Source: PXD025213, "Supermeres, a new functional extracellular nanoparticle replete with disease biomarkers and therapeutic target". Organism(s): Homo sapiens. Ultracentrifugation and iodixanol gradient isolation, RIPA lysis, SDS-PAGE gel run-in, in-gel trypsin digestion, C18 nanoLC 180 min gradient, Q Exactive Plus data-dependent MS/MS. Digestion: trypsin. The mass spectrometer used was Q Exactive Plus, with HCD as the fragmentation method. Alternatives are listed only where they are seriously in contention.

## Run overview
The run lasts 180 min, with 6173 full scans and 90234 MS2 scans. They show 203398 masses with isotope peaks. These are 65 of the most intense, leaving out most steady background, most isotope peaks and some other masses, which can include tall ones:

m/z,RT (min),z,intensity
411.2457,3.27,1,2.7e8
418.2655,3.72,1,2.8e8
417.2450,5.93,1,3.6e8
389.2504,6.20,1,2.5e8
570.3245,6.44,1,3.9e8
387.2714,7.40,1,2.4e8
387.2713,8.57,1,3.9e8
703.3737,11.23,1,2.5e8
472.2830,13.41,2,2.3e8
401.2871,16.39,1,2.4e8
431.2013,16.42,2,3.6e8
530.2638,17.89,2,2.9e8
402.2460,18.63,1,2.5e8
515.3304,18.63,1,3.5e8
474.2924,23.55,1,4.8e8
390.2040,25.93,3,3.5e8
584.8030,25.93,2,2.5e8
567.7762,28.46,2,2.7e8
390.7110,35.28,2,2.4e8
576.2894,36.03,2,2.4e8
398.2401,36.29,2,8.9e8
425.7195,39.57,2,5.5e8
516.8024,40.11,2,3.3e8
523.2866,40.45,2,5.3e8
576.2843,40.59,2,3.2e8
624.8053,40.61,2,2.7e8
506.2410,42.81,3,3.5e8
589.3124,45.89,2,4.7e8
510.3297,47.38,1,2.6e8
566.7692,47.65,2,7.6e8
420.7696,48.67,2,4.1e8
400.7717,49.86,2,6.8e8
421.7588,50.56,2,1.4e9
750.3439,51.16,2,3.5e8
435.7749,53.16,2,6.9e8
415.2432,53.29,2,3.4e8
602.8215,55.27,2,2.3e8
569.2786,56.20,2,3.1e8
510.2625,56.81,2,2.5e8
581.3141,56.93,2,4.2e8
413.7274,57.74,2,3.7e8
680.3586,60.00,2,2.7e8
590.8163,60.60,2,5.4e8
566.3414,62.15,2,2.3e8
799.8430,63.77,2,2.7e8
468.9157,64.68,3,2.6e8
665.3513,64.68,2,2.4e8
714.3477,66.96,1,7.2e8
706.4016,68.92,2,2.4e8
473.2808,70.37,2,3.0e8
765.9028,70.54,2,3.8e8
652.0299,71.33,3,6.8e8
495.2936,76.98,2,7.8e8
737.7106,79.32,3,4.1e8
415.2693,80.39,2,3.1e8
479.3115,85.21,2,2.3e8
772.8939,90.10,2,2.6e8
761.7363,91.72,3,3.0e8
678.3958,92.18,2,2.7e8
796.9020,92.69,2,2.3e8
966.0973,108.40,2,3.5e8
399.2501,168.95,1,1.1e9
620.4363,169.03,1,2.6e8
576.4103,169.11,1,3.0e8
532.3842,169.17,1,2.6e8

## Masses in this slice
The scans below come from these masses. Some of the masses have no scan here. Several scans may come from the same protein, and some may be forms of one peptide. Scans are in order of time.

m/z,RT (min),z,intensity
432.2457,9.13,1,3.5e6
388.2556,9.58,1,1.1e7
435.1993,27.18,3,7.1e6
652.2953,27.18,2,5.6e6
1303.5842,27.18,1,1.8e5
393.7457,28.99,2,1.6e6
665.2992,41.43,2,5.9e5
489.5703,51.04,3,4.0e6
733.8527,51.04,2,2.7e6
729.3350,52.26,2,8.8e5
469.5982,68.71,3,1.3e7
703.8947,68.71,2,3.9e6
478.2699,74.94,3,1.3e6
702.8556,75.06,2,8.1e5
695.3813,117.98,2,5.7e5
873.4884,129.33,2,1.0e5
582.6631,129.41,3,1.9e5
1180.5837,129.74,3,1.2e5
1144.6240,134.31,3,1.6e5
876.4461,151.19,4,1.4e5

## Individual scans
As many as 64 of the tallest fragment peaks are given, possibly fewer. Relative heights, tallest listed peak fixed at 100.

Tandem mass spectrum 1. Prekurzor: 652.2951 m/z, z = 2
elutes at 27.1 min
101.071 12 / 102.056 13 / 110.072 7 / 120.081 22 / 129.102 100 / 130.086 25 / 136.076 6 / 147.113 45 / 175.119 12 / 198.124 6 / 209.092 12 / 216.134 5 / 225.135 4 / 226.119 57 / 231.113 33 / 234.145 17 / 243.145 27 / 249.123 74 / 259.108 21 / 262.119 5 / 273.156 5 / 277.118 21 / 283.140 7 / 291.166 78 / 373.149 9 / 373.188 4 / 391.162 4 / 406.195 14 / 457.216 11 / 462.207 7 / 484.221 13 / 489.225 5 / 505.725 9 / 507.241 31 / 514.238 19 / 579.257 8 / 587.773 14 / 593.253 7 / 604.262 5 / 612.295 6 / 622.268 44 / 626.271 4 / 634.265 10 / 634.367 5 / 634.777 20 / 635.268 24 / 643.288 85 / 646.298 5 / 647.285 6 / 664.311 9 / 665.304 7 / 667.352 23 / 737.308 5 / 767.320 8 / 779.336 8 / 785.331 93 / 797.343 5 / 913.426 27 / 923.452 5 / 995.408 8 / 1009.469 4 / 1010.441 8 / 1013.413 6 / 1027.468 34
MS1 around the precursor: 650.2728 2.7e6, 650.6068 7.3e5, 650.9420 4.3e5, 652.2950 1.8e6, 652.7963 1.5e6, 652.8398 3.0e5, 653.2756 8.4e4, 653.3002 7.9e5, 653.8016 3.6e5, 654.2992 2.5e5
Peptide candidates:
* EFNKYDTDGSK, 0.99
Protein: Actin-related protein 3 (ACTR3, P61158)
Ions assigned: y1 +K (147.113) | y2 +S (234.145) | y3 +G (291.166) | y4 +D (406.195) | y5 +T (507.241) | y6 +D (622.268) | y7 +Y (785.331) | y8 +K (913.426) | y8^2 (457.216) | y9 +N (1027.468) | y9^2 (514.238) | y10^2 +F (587.773) | b2 +EF (277.118) | b3 +N (391.162) | b6 +KYD (797.343) | b8 +TD (1013.413) | y1-H2O (129.102) | y1-NH3 (130.086) | y2-H2O (216.134) | y3-H2O (273.156) | y5-H2O (489.225) | y6-H2O (604.262) | y7-H2O (767.320) | y9-NH3 (1010.441) | y9-NH3^2 (505.725) | y10-NH3^2 (579.257) | b2-H2O (259.108) | b3-H2O (373.149) | b5-H2O (664.311) | b6-H2O (779.336) | b8-H2O (995.408) | a1 (102.056) | a2 (249.123) | precursor-H2O^2 (643.288) | int(NK) (243.145) | int(FN) (262.119) | imm. F (120.081) | imm. Y (136.076)

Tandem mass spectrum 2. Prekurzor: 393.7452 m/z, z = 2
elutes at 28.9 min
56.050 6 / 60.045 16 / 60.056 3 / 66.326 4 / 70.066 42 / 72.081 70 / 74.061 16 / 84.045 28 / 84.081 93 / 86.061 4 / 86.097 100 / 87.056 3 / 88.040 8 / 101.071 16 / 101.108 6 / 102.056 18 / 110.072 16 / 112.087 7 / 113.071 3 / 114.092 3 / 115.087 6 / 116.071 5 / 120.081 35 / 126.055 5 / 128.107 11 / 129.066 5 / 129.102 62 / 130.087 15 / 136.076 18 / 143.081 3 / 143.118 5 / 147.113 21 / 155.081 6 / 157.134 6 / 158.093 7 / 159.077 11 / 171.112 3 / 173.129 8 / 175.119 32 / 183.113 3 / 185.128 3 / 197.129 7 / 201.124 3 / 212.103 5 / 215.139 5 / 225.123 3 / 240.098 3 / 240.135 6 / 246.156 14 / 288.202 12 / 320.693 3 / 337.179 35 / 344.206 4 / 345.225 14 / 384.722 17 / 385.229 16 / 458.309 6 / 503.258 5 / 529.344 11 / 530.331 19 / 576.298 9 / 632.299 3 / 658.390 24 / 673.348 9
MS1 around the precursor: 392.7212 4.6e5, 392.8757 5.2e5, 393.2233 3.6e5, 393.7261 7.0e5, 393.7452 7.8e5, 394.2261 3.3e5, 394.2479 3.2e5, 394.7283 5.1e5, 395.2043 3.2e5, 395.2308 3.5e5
Peptide candidates:
* KLEAGIR, 0.60
Ions assigned: y1 +R (175.119) | y2 +I (288.202) | y3 +G (345.225) | y6 +LEA (658.390) | y1-NH3 (158.093) | y6-H2O^2 (320.693) | a1 (101.108) | precursor-NH3^2 (385.229) | imm. E-H2O (84.045) | imm. K-NH3 (84.081) | imm. L/I (86.097) | imm. E (102.056) | imm. R-NH3 (112.087)

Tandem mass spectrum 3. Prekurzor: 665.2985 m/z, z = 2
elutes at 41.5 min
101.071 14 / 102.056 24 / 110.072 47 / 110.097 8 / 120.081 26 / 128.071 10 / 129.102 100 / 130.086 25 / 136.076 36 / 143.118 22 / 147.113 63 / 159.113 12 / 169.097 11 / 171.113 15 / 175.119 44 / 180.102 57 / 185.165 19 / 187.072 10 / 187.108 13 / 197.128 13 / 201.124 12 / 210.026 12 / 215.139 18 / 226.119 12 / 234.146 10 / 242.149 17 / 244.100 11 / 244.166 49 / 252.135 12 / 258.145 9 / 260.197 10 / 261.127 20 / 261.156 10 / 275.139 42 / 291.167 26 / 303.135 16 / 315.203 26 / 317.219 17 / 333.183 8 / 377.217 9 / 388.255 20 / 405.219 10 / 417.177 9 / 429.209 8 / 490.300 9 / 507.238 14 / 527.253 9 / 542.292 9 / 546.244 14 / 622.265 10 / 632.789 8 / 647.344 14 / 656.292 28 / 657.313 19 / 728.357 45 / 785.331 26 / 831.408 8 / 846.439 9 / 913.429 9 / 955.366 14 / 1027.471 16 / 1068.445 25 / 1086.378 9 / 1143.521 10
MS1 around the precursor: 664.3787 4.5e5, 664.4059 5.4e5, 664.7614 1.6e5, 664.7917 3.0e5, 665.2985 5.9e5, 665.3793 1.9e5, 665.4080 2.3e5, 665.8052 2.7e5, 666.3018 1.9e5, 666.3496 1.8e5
Against scan 1, this peptide measures about 26.01 Da heavier. The peaks in common include scan 1's y1, y2, y3, y5, y6, y7, y8 and y9. Shifted by that mass: that scan's b3 to 417.177.
Peptide candidates:
* [Delta:H(2)C(2)]-EFNKYDTDGSK, 0.90
Protein: Actin-related protein 3 (ACTR3, P61158)
Ions assigned: y1 +K (147.113) | y2 +S (234.146) | y3 +G (291.167) | y5 +TD (507.238) | y6 +D (622.265) | y7 +Y (785.331) | y8 +K (913.429) | y9 +N (1027.471) | b2 +[Delta:H(2)C(2)]-EF (303.135) | b3 +N (417.177) | y1-H2O (129.102) | y1-NH3 (130.086) | a1 (128.071) | a2 (275.139) | precursor-H2O^2 (656.292) | imm. E (102.056) | imm. F (120.081) | imm. Y (136.076)

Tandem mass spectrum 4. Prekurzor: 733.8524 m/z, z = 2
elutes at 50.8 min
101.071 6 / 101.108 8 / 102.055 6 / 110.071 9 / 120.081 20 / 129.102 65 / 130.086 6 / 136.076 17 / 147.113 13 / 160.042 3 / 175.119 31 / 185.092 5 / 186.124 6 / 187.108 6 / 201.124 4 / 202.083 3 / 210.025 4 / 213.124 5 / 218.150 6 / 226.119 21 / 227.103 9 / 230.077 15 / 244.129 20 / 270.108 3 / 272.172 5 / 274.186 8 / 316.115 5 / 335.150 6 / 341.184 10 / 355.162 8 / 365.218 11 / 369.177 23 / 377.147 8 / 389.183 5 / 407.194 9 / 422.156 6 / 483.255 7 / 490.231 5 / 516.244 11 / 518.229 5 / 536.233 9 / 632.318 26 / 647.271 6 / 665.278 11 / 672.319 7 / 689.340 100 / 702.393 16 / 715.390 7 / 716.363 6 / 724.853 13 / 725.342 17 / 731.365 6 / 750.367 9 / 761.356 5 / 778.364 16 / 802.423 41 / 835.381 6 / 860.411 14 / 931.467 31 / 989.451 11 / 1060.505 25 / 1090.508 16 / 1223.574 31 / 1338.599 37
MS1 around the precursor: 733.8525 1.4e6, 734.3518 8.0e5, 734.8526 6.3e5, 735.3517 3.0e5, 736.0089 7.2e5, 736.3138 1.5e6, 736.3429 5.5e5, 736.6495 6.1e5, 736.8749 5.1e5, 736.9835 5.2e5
Peptide candidates:
* KDYEEIGPSIC[Carbamidomethyl]R, 0.99
Protein: Actin-related protein 3 (ACTR3, P61158)
Ions assigned: y1 +R (175.119) | y2 +C[Carbamidomethyl] (335.150) | y5 +PSI (632.318) | y6 +G (689.340) | y7 +I (802.423) | y8 +E (931.467) | y9 +E (1060.505) | y10 +Y (1223.574) | y11 +D (1338.599) | b2 +KD (244.129) | b3 +Y (407.194) | b4 +E (536.233) | b5 +E (665.278) | b6 +I (778.364) | b7 +G (835.381) | y6-NH3 (672.319) | b2-H2O (226.119) | b2-NH3 (227.103) | b3-H2O (389.183) | b4-H2O (518.229) | b5-H2O (647.271) | a1 (101.108) | a6 (750.367) | precursor-NH3^2 (725.342) | int(PS) (185.092) | int(SI) (201.124) | int(YEE) (422.156) | imm. E (102.055) | imm. Y (136.076)
Probable co-eluting peptide: NDFTEEEEAQVR (2+, m/z 733.82): b2 (230.077) | y2 (274.186) | b3 (377.147) | y6 (731.365) | y7 (860.411) | y8 (989.451) | y9 (1090.508)

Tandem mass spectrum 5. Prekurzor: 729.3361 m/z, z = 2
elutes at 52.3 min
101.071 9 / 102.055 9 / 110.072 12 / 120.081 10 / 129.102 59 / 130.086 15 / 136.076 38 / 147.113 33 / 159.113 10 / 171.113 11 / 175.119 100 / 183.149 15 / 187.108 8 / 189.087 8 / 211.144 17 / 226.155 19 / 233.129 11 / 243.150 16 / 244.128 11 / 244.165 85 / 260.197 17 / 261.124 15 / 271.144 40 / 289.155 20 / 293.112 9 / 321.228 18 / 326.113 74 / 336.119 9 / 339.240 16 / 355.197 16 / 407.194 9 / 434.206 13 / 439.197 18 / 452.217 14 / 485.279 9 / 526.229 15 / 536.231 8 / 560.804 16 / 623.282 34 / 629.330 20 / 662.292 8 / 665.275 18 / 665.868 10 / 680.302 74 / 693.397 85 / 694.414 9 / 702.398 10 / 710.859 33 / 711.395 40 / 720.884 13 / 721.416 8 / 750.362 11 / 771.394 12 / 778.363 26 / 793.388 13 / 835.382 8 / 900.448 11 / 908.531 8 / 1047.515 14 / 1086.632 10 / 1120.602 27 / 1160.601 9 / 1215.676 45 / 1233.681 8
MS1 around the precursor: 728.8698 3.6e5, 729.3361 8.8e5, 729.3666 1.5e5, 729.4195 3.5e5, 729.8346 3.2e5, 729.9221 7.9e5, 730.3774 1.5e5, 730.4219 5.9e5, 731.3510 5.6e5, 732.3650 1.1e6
Relative to scan 4, this peptide measures about 9.03 Da lighter. Shared peaks include that scan's b2, b3, b4, b5, b6, b7 and y1. Shifted by that mass: scan 4's y2 to 326.113, y5 to 623.282, y6 to 680.302, y7 to 793.388.
Peptide candidates:
* KDYEEIGPSIC[Trioxidation]R, 0.90
Protein: Actin-related protein 3 (ACTR3, P61158)
Ions assigned: y1 +R (175.119) | y2 +C[Trioxidation] (326.113) | y3 +I (439.197) | y4 +S (526.229) | y5 +P (623.282) | y6 +G (680.302) | y7 +I (793.388) | b2 +KD (244.128) | b3 +Y (407.194) | b4 +E (536.231) | b5 +E (665.275) | b6 +I (778.363) | b7 +G (835.382) | y6-H2O (662.292) | a6 (750.362) | int(IGPS) (355.197) | imm. E (102.055) | imm. Y (136.076)

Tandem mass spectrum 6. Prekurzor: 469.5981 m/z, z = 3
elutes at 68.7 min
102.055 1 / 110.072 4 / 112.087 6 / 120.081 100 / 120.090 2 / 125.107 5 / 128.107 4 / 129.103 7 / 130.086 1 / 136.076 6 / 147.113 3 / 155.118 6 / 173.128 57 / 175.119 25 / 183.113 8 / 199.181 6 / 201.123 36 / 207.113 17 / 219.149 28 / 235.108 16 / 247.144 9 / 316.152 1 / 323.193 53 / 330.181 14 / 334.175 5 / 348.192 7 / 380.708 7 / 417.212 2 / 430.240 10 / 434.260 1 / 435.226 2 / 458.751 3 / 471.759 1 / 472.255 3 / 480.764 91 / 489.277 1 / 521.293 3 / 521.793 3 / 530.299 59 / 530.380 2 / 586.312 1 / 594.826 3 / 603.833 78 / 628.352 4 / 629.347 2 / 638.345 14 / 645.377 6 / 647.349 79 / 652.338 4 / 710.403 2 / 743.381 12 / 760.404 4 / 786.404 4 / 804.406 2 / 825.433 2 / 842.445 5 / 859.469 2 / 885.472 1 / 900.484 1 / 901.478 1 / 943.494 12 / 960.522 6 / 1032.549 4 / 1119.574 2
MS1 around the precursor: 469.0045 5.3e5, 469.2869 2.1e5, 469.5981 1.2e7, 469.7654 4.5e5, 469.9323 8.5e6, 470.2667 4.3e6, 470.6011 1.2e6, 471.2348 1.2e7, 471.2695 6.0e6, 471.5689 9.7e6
Peptide candidates:
* LSFVTVDSNLRR, 0.99
Protein: Alpha-2-macroglobulin (A2M, Q7SIH1, Bos taurus), a common contaminant
Ions assigned: y1 +R (175.119) | y5 (645.377) | y5^2 (323.193) | y6 +D (760.404) | y6^2 (380.708) | y7 +V (859.469) | y7^2 (430.240) | y8 +T (960.522) | y8^2 (480.764) | y9^2 +V (530.299) | y10^2 +F (603.833) | y11^2 +S (647.349) | b2 +LS (201.123) | b3 +F (348.192) | y5-NH3 (628.352) | y6-NH3 (743.381) | y7-NH3 (842.445) | y8-NH3 (943.494) | y8-H2O^2 (471.759) | y8-NH3^2 (472.255) | y9-H2O^2 (521.293) | y10-H2O^2 (594.826) | y11-H2O^2 (638.345) | b2-H2O (183.113) | b3-H2O (330.181) | a2 (173.128) | int(SF-CO) (207.113) | int(FV-CO) (219.149) | int(SF) (235.108) | int(FV) (247.144) | int(TVD) (316.152) | int(SFV) (334.175) | int(SFVT) (435.226) | imm. R-NH3 (112.087) | imm. F (120.081) | y9-H2O^2 13C (521.793)

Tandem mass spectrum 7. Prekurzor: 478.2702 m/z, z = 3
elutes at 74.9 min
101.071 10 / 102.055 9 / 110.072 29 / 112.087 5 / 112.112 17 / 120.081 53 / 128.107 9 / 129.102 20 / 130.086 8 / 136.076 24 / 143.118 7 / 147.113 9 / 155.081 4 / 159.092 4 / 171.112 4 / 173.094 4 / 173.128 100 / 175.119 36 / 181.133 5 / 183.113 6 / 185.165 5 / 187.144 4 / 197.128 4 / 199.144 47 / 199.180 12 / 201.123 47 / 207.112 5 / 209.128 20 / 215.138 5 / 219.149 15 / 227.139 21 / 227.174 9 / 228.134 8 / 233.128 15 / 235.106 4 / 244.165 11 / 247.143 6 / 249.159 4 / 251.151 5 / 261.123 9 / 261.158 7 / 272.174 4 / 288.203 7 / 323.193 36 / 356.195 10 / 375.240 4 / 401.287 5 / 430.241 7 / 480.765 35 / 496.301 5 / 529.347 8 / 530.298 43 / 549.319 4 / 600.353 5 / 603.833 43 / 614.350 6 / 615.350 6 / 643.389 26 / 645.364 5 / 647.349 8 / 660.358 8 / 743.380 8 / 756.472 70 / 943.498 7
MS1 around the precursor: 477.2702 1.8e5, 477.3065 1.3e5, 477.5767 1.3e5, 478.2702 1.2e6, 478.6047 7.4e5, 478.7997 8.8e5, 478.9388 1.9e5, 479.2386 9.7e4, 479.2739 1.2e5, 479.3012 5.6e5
Against scan 6, the neutral mass is about 26.02 Da heavier. Shared peaks include that scan's y1, y5^2, y7^2, y8^2, y9^2, y10^2 and y11^2. Shifted by that mass: that scan's b2 to 227.139.
Peptide candidates:
* [Delta:H(2)C(2)]-LSFVTVDSNLRR, 0.75
Protein: Alpha-2-macroglobulin (A2M, Q7SIH1, Bos taurus), a common contaminant, if the peptide is right
Ions assigned: y1 +R (175.119) | y5^2 (323.193) | y7^2 +VD (430.241) | y8^2 +T (480.765) | y9^2 +V (530.298) | y10^2 +F (603.833) | y11^2 +S (647.349) | b2 +[Delta:H(2)C(2)]-LS (227.139) | y6-NH3 (743.380) | y8-NH3 (943.498) | b2-H2O (209.128) | b3-H2O (356.195) | a1 (112.112) | a2 (199.144) | imm. R-NH3 (112.087) | imm. F (120.081)

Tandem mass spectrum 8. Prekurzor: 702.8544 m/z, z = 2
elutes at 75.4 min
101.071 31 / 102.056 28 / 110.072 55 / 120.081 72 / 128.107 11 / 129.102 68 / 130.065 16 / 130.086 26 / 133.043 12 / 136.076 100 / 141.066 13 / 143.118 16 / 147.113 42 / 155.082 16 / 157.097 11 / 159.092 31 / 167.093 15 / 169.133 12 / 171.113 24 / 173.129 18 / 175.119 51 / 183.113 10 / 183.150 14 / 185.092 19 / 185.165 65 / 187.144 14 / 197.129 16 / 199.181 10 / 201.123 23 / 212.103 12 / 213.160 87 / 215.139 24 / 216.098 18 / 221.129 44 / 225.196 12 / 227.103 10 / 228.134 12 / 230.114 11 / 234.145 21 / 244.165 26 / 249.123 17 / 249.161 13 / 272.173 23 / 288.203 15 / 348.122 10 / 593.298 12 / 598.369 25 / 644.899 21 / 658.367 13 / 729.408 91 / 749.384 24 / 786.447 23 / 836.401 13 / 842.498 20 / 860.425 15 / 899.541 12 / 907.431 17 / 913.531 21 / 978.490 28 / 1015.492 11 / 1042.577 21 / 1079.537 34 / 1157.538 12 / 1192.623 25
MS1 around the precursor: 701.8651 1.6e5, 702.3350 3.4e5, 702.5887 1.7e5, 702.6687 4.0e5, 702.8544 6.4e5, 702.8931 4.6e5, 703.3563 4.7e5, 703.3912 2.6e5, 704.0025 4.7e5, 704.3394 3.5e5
Peptide candidates:
* NTM[Oxidation]EALPAC[Carbamidomethyl]LLR, 0.90
Protein: Thymidine kinase, cytosolic (TK1, P04183)
Ions assigned: y1 +R (175.119) | y2 +L (288.203) | y6 (729.408) | y7 +L (842.498) | y8 +A (913.531) | y9 +E (1042.577) | b2 +NT (216.098) | imm. E (102.056) | imm. C(cam) (133.043)

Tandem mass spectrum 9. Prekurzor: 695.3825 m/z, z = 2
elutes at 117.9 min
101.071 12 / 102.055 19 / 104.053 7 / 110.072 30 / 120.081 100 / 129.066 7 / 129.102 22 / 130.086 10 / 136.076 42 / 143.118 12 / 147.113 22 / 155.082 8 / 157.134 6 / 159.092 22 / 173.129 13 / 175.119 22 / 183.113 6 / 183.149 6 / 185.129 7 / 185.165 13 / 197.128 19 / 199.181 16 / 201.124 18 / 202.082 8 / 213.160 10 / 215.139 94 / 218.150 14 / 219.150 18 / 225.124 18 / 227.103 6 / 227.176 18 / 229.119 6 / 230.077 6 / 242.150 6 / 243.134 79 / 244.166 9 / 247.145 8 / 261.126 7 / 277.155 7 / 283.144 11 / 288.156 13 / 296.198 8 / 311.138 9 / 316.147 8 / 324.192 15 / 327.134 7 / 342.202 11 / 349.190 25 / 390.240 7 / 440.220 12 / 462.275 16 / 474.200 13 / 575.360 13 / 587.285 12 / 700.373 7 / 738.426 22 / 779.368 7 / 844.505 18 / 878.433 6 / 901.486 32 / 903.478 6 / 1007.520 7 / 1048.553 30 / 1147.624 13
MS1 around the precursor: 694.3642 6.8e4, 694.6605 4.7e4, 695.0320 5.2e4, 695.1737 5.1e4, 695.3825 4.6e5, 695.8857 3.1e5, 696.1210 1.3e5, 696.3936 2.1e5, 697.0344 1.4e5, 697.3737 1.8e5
Peptide candidates:
* ELVFYYLIMAK, 0.99
Protein: Alpha-2-macroglobulin (A2M, Q7SIH1, Bos taurus), a common contaminant
Ions assigned: y1 +K (147.113) | y2 +A (218.150) | y3 +M (349.190) | y4 +I (462.275) | y5 +L (575.360) | y6 +Y (738.426) | y7 +Y (901.486) | y8 +F (1048.553) | y9 +V (1147.624) | b2 +EL (243.134) | b3 +V (342.202) | y1-H2O (129.102) | y1-NH3 (130.086) | y2-NH3 (201.124) | b2-H2O (225.124) | b3-H2O (324.192) | a1 (102.055) | a2 (215.139) | int(LV-CO) (185.165) | int(LI-CO) (199.181) | int(LV) (213.160) | int(VF-CO) (219.150) | int(LI) (227.176) | int(VF) (247.145) | int(YL) (277.155) | int(FY-CO) (283.144) | int(FY) (311.138) | int(YY) (327.134) | int(YLI) (390.240) | int(YYL) (440.220) | int(FYY) (474.200) | int(FYYL) (587.285) | imm. M (104.053) | imm. F (120.081) | imm. Y (136.076)

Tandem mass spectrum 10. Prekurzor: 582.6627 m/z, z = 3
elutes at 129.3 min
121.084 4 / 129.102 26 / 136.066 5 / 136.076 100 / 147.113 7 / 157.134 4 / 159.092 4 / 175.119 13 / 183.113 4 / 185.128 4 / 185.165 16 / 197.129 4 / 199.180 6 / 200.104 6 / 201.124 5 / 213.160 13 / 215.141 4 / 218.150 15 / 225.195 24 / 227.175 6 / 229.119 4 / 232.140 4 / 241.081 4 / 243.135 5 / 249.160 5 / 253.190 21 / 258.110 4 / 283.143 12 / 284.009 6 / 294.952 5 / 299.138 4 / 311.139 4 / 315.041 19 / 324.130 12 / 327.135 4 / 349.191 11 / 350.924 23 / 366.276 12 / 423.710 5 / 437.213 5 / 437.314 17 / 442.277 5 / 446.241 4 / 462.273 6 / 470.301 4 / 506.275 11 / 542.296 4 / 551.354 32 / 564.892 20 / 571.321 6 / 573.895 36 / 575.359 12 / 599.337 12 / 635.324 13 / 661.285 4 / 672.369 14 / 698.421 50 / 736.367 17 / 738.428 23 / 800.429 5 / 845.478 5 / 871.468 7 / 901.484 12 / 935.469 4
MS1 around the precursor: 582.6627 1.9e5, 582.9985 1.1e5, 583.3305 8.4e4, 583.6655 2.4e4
Relative to scan 9, the neutral mass is about 356.22 Da heavier. Shared peaks include scan 9's y1, y2, y3, y4, y5, y6 and y7. Moved by the same mass: scan 9's b2 to 599.337 (b5 here).
Peptide candidates:
* DLKELVFYYLIMAK, 0.90
Protein: Alpha-2-macroglobulin (A2M, Q7SIH1, Bos taurus), a common contaminant
Ions assigned: y1 +K (147.113) | y2 +A (218.150) | y3 +M (349.191) | y4 +I (462.273) | y5 +L (575.359) | y6 +Y (738.428) | y7 +Y (901.484) | b2 +DL (229.119) | b5 +KEL (599.337) | b7 +VF (845.478) | b13^2 (800.429) | y1-H2O (129.102) | a2 (201.124) | int(KELV) (470.301) | imm. Y (136.076)

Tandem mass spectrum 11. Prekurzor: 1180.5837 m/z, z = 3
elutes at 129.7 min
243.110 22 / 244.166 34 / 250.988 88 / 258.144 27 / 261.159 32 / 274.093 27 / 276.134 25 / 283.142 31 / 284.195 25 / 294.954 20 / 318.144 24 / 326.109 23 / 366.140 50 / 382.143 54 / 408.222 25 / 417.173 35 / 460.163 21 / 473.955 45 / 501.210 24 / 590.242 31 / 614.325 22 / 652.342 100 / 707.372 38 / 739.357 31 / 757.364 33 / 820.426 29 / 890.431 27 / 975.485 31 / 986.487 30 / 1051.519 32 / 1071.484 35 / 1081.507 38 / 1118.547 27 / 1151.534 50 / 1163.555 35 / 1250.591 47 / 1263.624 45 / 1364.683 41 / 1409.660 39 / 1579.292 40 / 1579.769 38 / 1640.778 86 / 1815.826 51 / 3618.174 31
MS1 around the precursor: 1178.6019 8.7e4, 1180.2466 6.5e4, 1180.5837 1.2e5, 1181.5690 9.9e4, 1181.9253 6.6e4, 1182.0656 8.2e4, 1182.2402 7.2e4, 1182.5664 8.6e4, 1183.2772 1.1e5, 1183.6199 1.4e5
Peptide candidates:
* AM[Oxidation]YFTQALQAGTVWVNTYNIVTC[Carbamidomethyl]HTPFGGFK with an M+1 precursor, 0.25
* AM[Oxidation]YFTQ[Deamidated]ALQAGTVWVNTYNIVTC[Carbamidomethyl]HTPFGGFK, 0.15
* AM[Oxidation]YFTQALQ[Deamidated]AGTVWVNTYNIVTC[Carbamidomethyl]HTPFGGFK, 0.15
The 1 Da shift has two readings: isotope or deamidation.
Protein: Aldehyde dehydrogenase X, mitochondrial (ALDH1B1, P30837), if the peptide is right
Ions assigned (best match): y4 (408.222) | y6 +PF (652.342) | y8 +HT (890.431) | y10 +TC[Carbamidomethyl] (1151.534) | y11 +V (1250.591) | y13^2 +NI (739.357) | y14 +Y (1640.778) | y28^2 (1579.292) | b3 +AM[Oxidation]Y (382.143) | b3-CH4SO (318.144) | int(GTV) (258.144)

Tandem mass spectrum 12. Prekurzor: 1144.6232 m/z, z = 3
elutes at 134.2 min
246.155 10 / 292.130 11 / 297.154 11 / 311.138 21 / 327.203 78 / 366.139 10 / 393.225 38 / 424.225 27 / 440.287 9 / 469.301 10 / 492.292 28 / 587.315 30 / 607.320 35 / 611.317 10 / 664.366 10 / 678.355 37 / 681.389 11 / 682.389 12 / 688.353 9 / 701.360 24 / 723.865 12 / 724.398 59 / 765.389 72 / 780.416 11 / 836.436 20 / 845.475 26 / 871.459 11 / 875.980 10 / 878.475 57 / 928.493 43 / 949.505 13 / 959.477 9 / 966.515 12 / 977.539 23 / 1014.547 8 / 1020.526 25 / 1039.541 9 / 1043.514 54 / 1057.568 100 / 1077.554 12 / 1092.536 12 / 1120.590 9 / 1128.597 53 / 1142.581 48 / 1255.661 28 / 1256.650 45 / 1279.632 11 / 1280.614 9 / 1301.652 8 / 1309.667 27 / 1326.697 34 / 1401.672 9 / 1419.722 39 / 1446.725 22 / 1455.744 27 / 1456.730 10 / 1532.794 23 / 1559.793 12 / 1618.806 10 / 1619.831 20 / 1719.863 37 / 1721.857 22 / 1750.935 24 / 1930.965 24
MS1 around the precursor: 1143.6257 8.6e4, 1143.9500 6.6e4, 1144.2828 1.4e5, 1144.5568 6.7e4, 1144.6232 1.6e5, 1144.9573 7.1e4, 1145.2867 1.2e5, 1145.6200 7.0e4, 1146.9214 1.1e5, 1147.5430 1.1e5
Peptide candidates:
* QSPAQVIPLADYYIIAGVIYQAPDLGSVINSR, 0.90
Protein: Mediator of RNA polymerase II transcription subunit 6 (MED6, O75586)
Ions assigned: y8 (845.475) | y10 +PD (1057.568) | y11 +A (1128.597) | y12 +Q (1256.650) | y13 +Y (1419.722) | y14 +I (1532.794) | b6 (611.317) | b7 +I (724.398) | b11 (1120.590) | b13 +YY (1446.725) | b14 +I (1559.793) | y10-H2O (1039.541) | y13-H2O^2 (701.360) | y16-NH3^2 (836.436) | y17-H2O^2 (871.459) | y18-NH3^2 (928.493) | int(PAQ) (297.154) | int(VIN) (327.203)

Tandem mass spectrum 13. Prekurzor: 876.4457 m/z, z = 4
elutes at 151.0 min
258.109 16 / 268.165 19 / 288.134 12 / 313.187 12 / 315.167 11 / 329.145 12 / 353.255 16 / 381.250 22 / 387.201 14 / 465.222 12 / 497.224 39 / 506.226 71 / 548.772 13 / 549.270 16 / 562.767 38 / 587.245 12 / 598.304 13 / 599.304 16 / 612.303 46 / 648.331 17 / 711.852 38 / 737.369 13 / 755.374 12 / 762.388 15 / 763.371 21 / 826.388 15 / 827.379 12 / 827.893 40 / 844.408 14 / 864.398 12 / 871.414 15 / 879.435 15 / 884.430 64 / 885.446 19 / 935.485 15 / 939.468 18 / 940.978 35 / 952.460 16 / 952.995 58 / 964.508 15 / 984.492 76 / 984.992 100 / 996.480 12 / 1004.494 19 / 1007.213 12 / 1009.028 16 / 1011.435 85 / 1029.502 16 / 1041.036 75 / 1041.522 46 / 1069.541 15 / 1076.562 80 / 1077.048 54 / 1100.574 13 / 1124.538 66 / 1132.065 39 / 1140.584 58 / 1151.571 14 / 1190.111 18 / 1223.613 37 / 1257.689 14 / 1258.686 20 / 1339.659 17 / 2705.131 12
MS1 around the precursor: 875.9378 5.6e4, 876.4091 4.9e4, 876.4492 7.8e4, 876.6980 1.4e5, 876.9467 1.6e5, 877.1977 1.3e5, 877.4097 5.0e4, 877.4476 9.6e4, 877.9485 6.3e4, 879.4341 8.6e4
Peptide candidates:
* FSADKVDTM[Oxidation]IVQAISLLDDLDKELNNYIM[Oxidation]R, 0.99
Protein: Nucleolar protein 58 (NOP58, Q9Y2X3)
Ions assigned: y4 (598.304) | y6 +NN (826.388) | y7 +L (939.468) | y13^2 (827.893) | y14^2 +L (884.430) | y15^2 +L (940.978) | y16^2 +S (984.492) | y17^2 +I (1041.036) | y18^2 +A (1076.562) | y19^2 +Q (1140.584) | y20^2 +V (1190.111) | y24^3 (952.460) | b5 (549.270) | b6 +V (648.331) | b7 +D (763.371) | b8 +T (864.398) | b9 +M[Oxidation] (1011.435) | b9^2 (506.226) | b10 +I (1124.538) | b10^2 (562.767) | b11 +V (1223.613) | b11^2 (612.303) | b13^2 +QA (711.852) | y6-CH4SO (762.388) | y19-NH3^2 (1132.065) | b3-H2O (288.134) | b9-H2O^2 (497.224) | int(QAI) (313.187) | int(ADK) (315.167) | y16^2 13C (984.992)

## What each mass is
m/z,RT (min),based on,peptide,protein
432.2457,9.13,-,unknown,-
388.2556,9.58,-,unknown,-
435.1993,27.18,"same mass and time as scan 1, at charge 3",EFNKYDTDGSK,ACTR3
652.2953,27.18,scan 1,EFNKYDTDGSK,ACTR3
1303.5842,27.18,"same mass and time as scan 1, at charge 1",EFNKYDTDGSK,ACTR3
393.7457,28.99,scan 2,KLEAGIR (uncertain),-
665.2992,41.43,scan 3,[Delta:H(2)C(2)]-EFNKYDTDGSK,ACTR3
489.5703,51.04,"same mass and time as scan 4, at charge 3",KDYEEIGPSIC[Carbamidomethyl]R,ACTR3
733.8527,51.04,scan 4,KDYEEIGPSIC[Carbamidomethyl]R,ACTR3
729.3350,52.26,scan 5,KDYEEIGPSIC[Trioxidation]R,ACTR3
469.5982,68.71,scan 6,LSFVTVDSNLRR,"A2M of Bos taurus, a contaminant"
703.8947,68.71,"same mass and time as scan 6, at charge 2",LSFVTVDSNLRR,"A2M of Bos taurus, a contaminant"
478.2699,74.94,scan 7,[Delta:H(2)C(2)]-LSFVTVDSNLRR (uncertain),"A2M of Bos taurus, a contaminant, if the peptide is right"
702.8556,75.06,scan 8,NTM[Oxidation]EALPAC[Carbamidomethyl]LLR,TK1
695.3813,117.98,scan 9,ELVFYYLIMAK,"A2M of Bos taurus, a contaminant"
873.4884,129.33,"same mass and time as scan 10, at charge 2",DLKELVFYYLIMAK,"A2M of Bos taurus, a contaminant"
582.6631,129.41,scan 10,DLKELVFYYLIMAK,"A2M of Bos taurus, a contaminant"
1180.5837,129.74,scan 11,AM[Oxidation]YFTQALQAGTVWVNTYNIVTC[Carbamidomethyl]HTPFGGFK with an M+1 precursor (only a guess),"ALDH1B1, if the peptide is right"
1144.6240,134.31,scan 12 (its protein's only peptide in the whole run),QSPAQVIPLADYYIIAGVIYQAPDLGSVINSR,MED6 (rests on one peptide)
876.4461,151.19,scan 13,FSADKVDTM[Oxidation]IVQAISLLDDLDKELNNYIM[Oxidation]R,NOP58

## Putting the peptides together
- Scans 1, 3, 4 and 5: 2 peptides of Actin-related protein 3 (ACTR3, P61158). These scans cover residues 241-251 and 398-409 of its 418 residues.
- Scans 6, 9 and 10: 3 peptides of Alpha-2-macroglobulin (A2M, Q7SIH1, Bos taurus), a common contaminant. These scans cover residues 350-361 and 489-502 of its 1510 residues. Scan 7 may belong here too.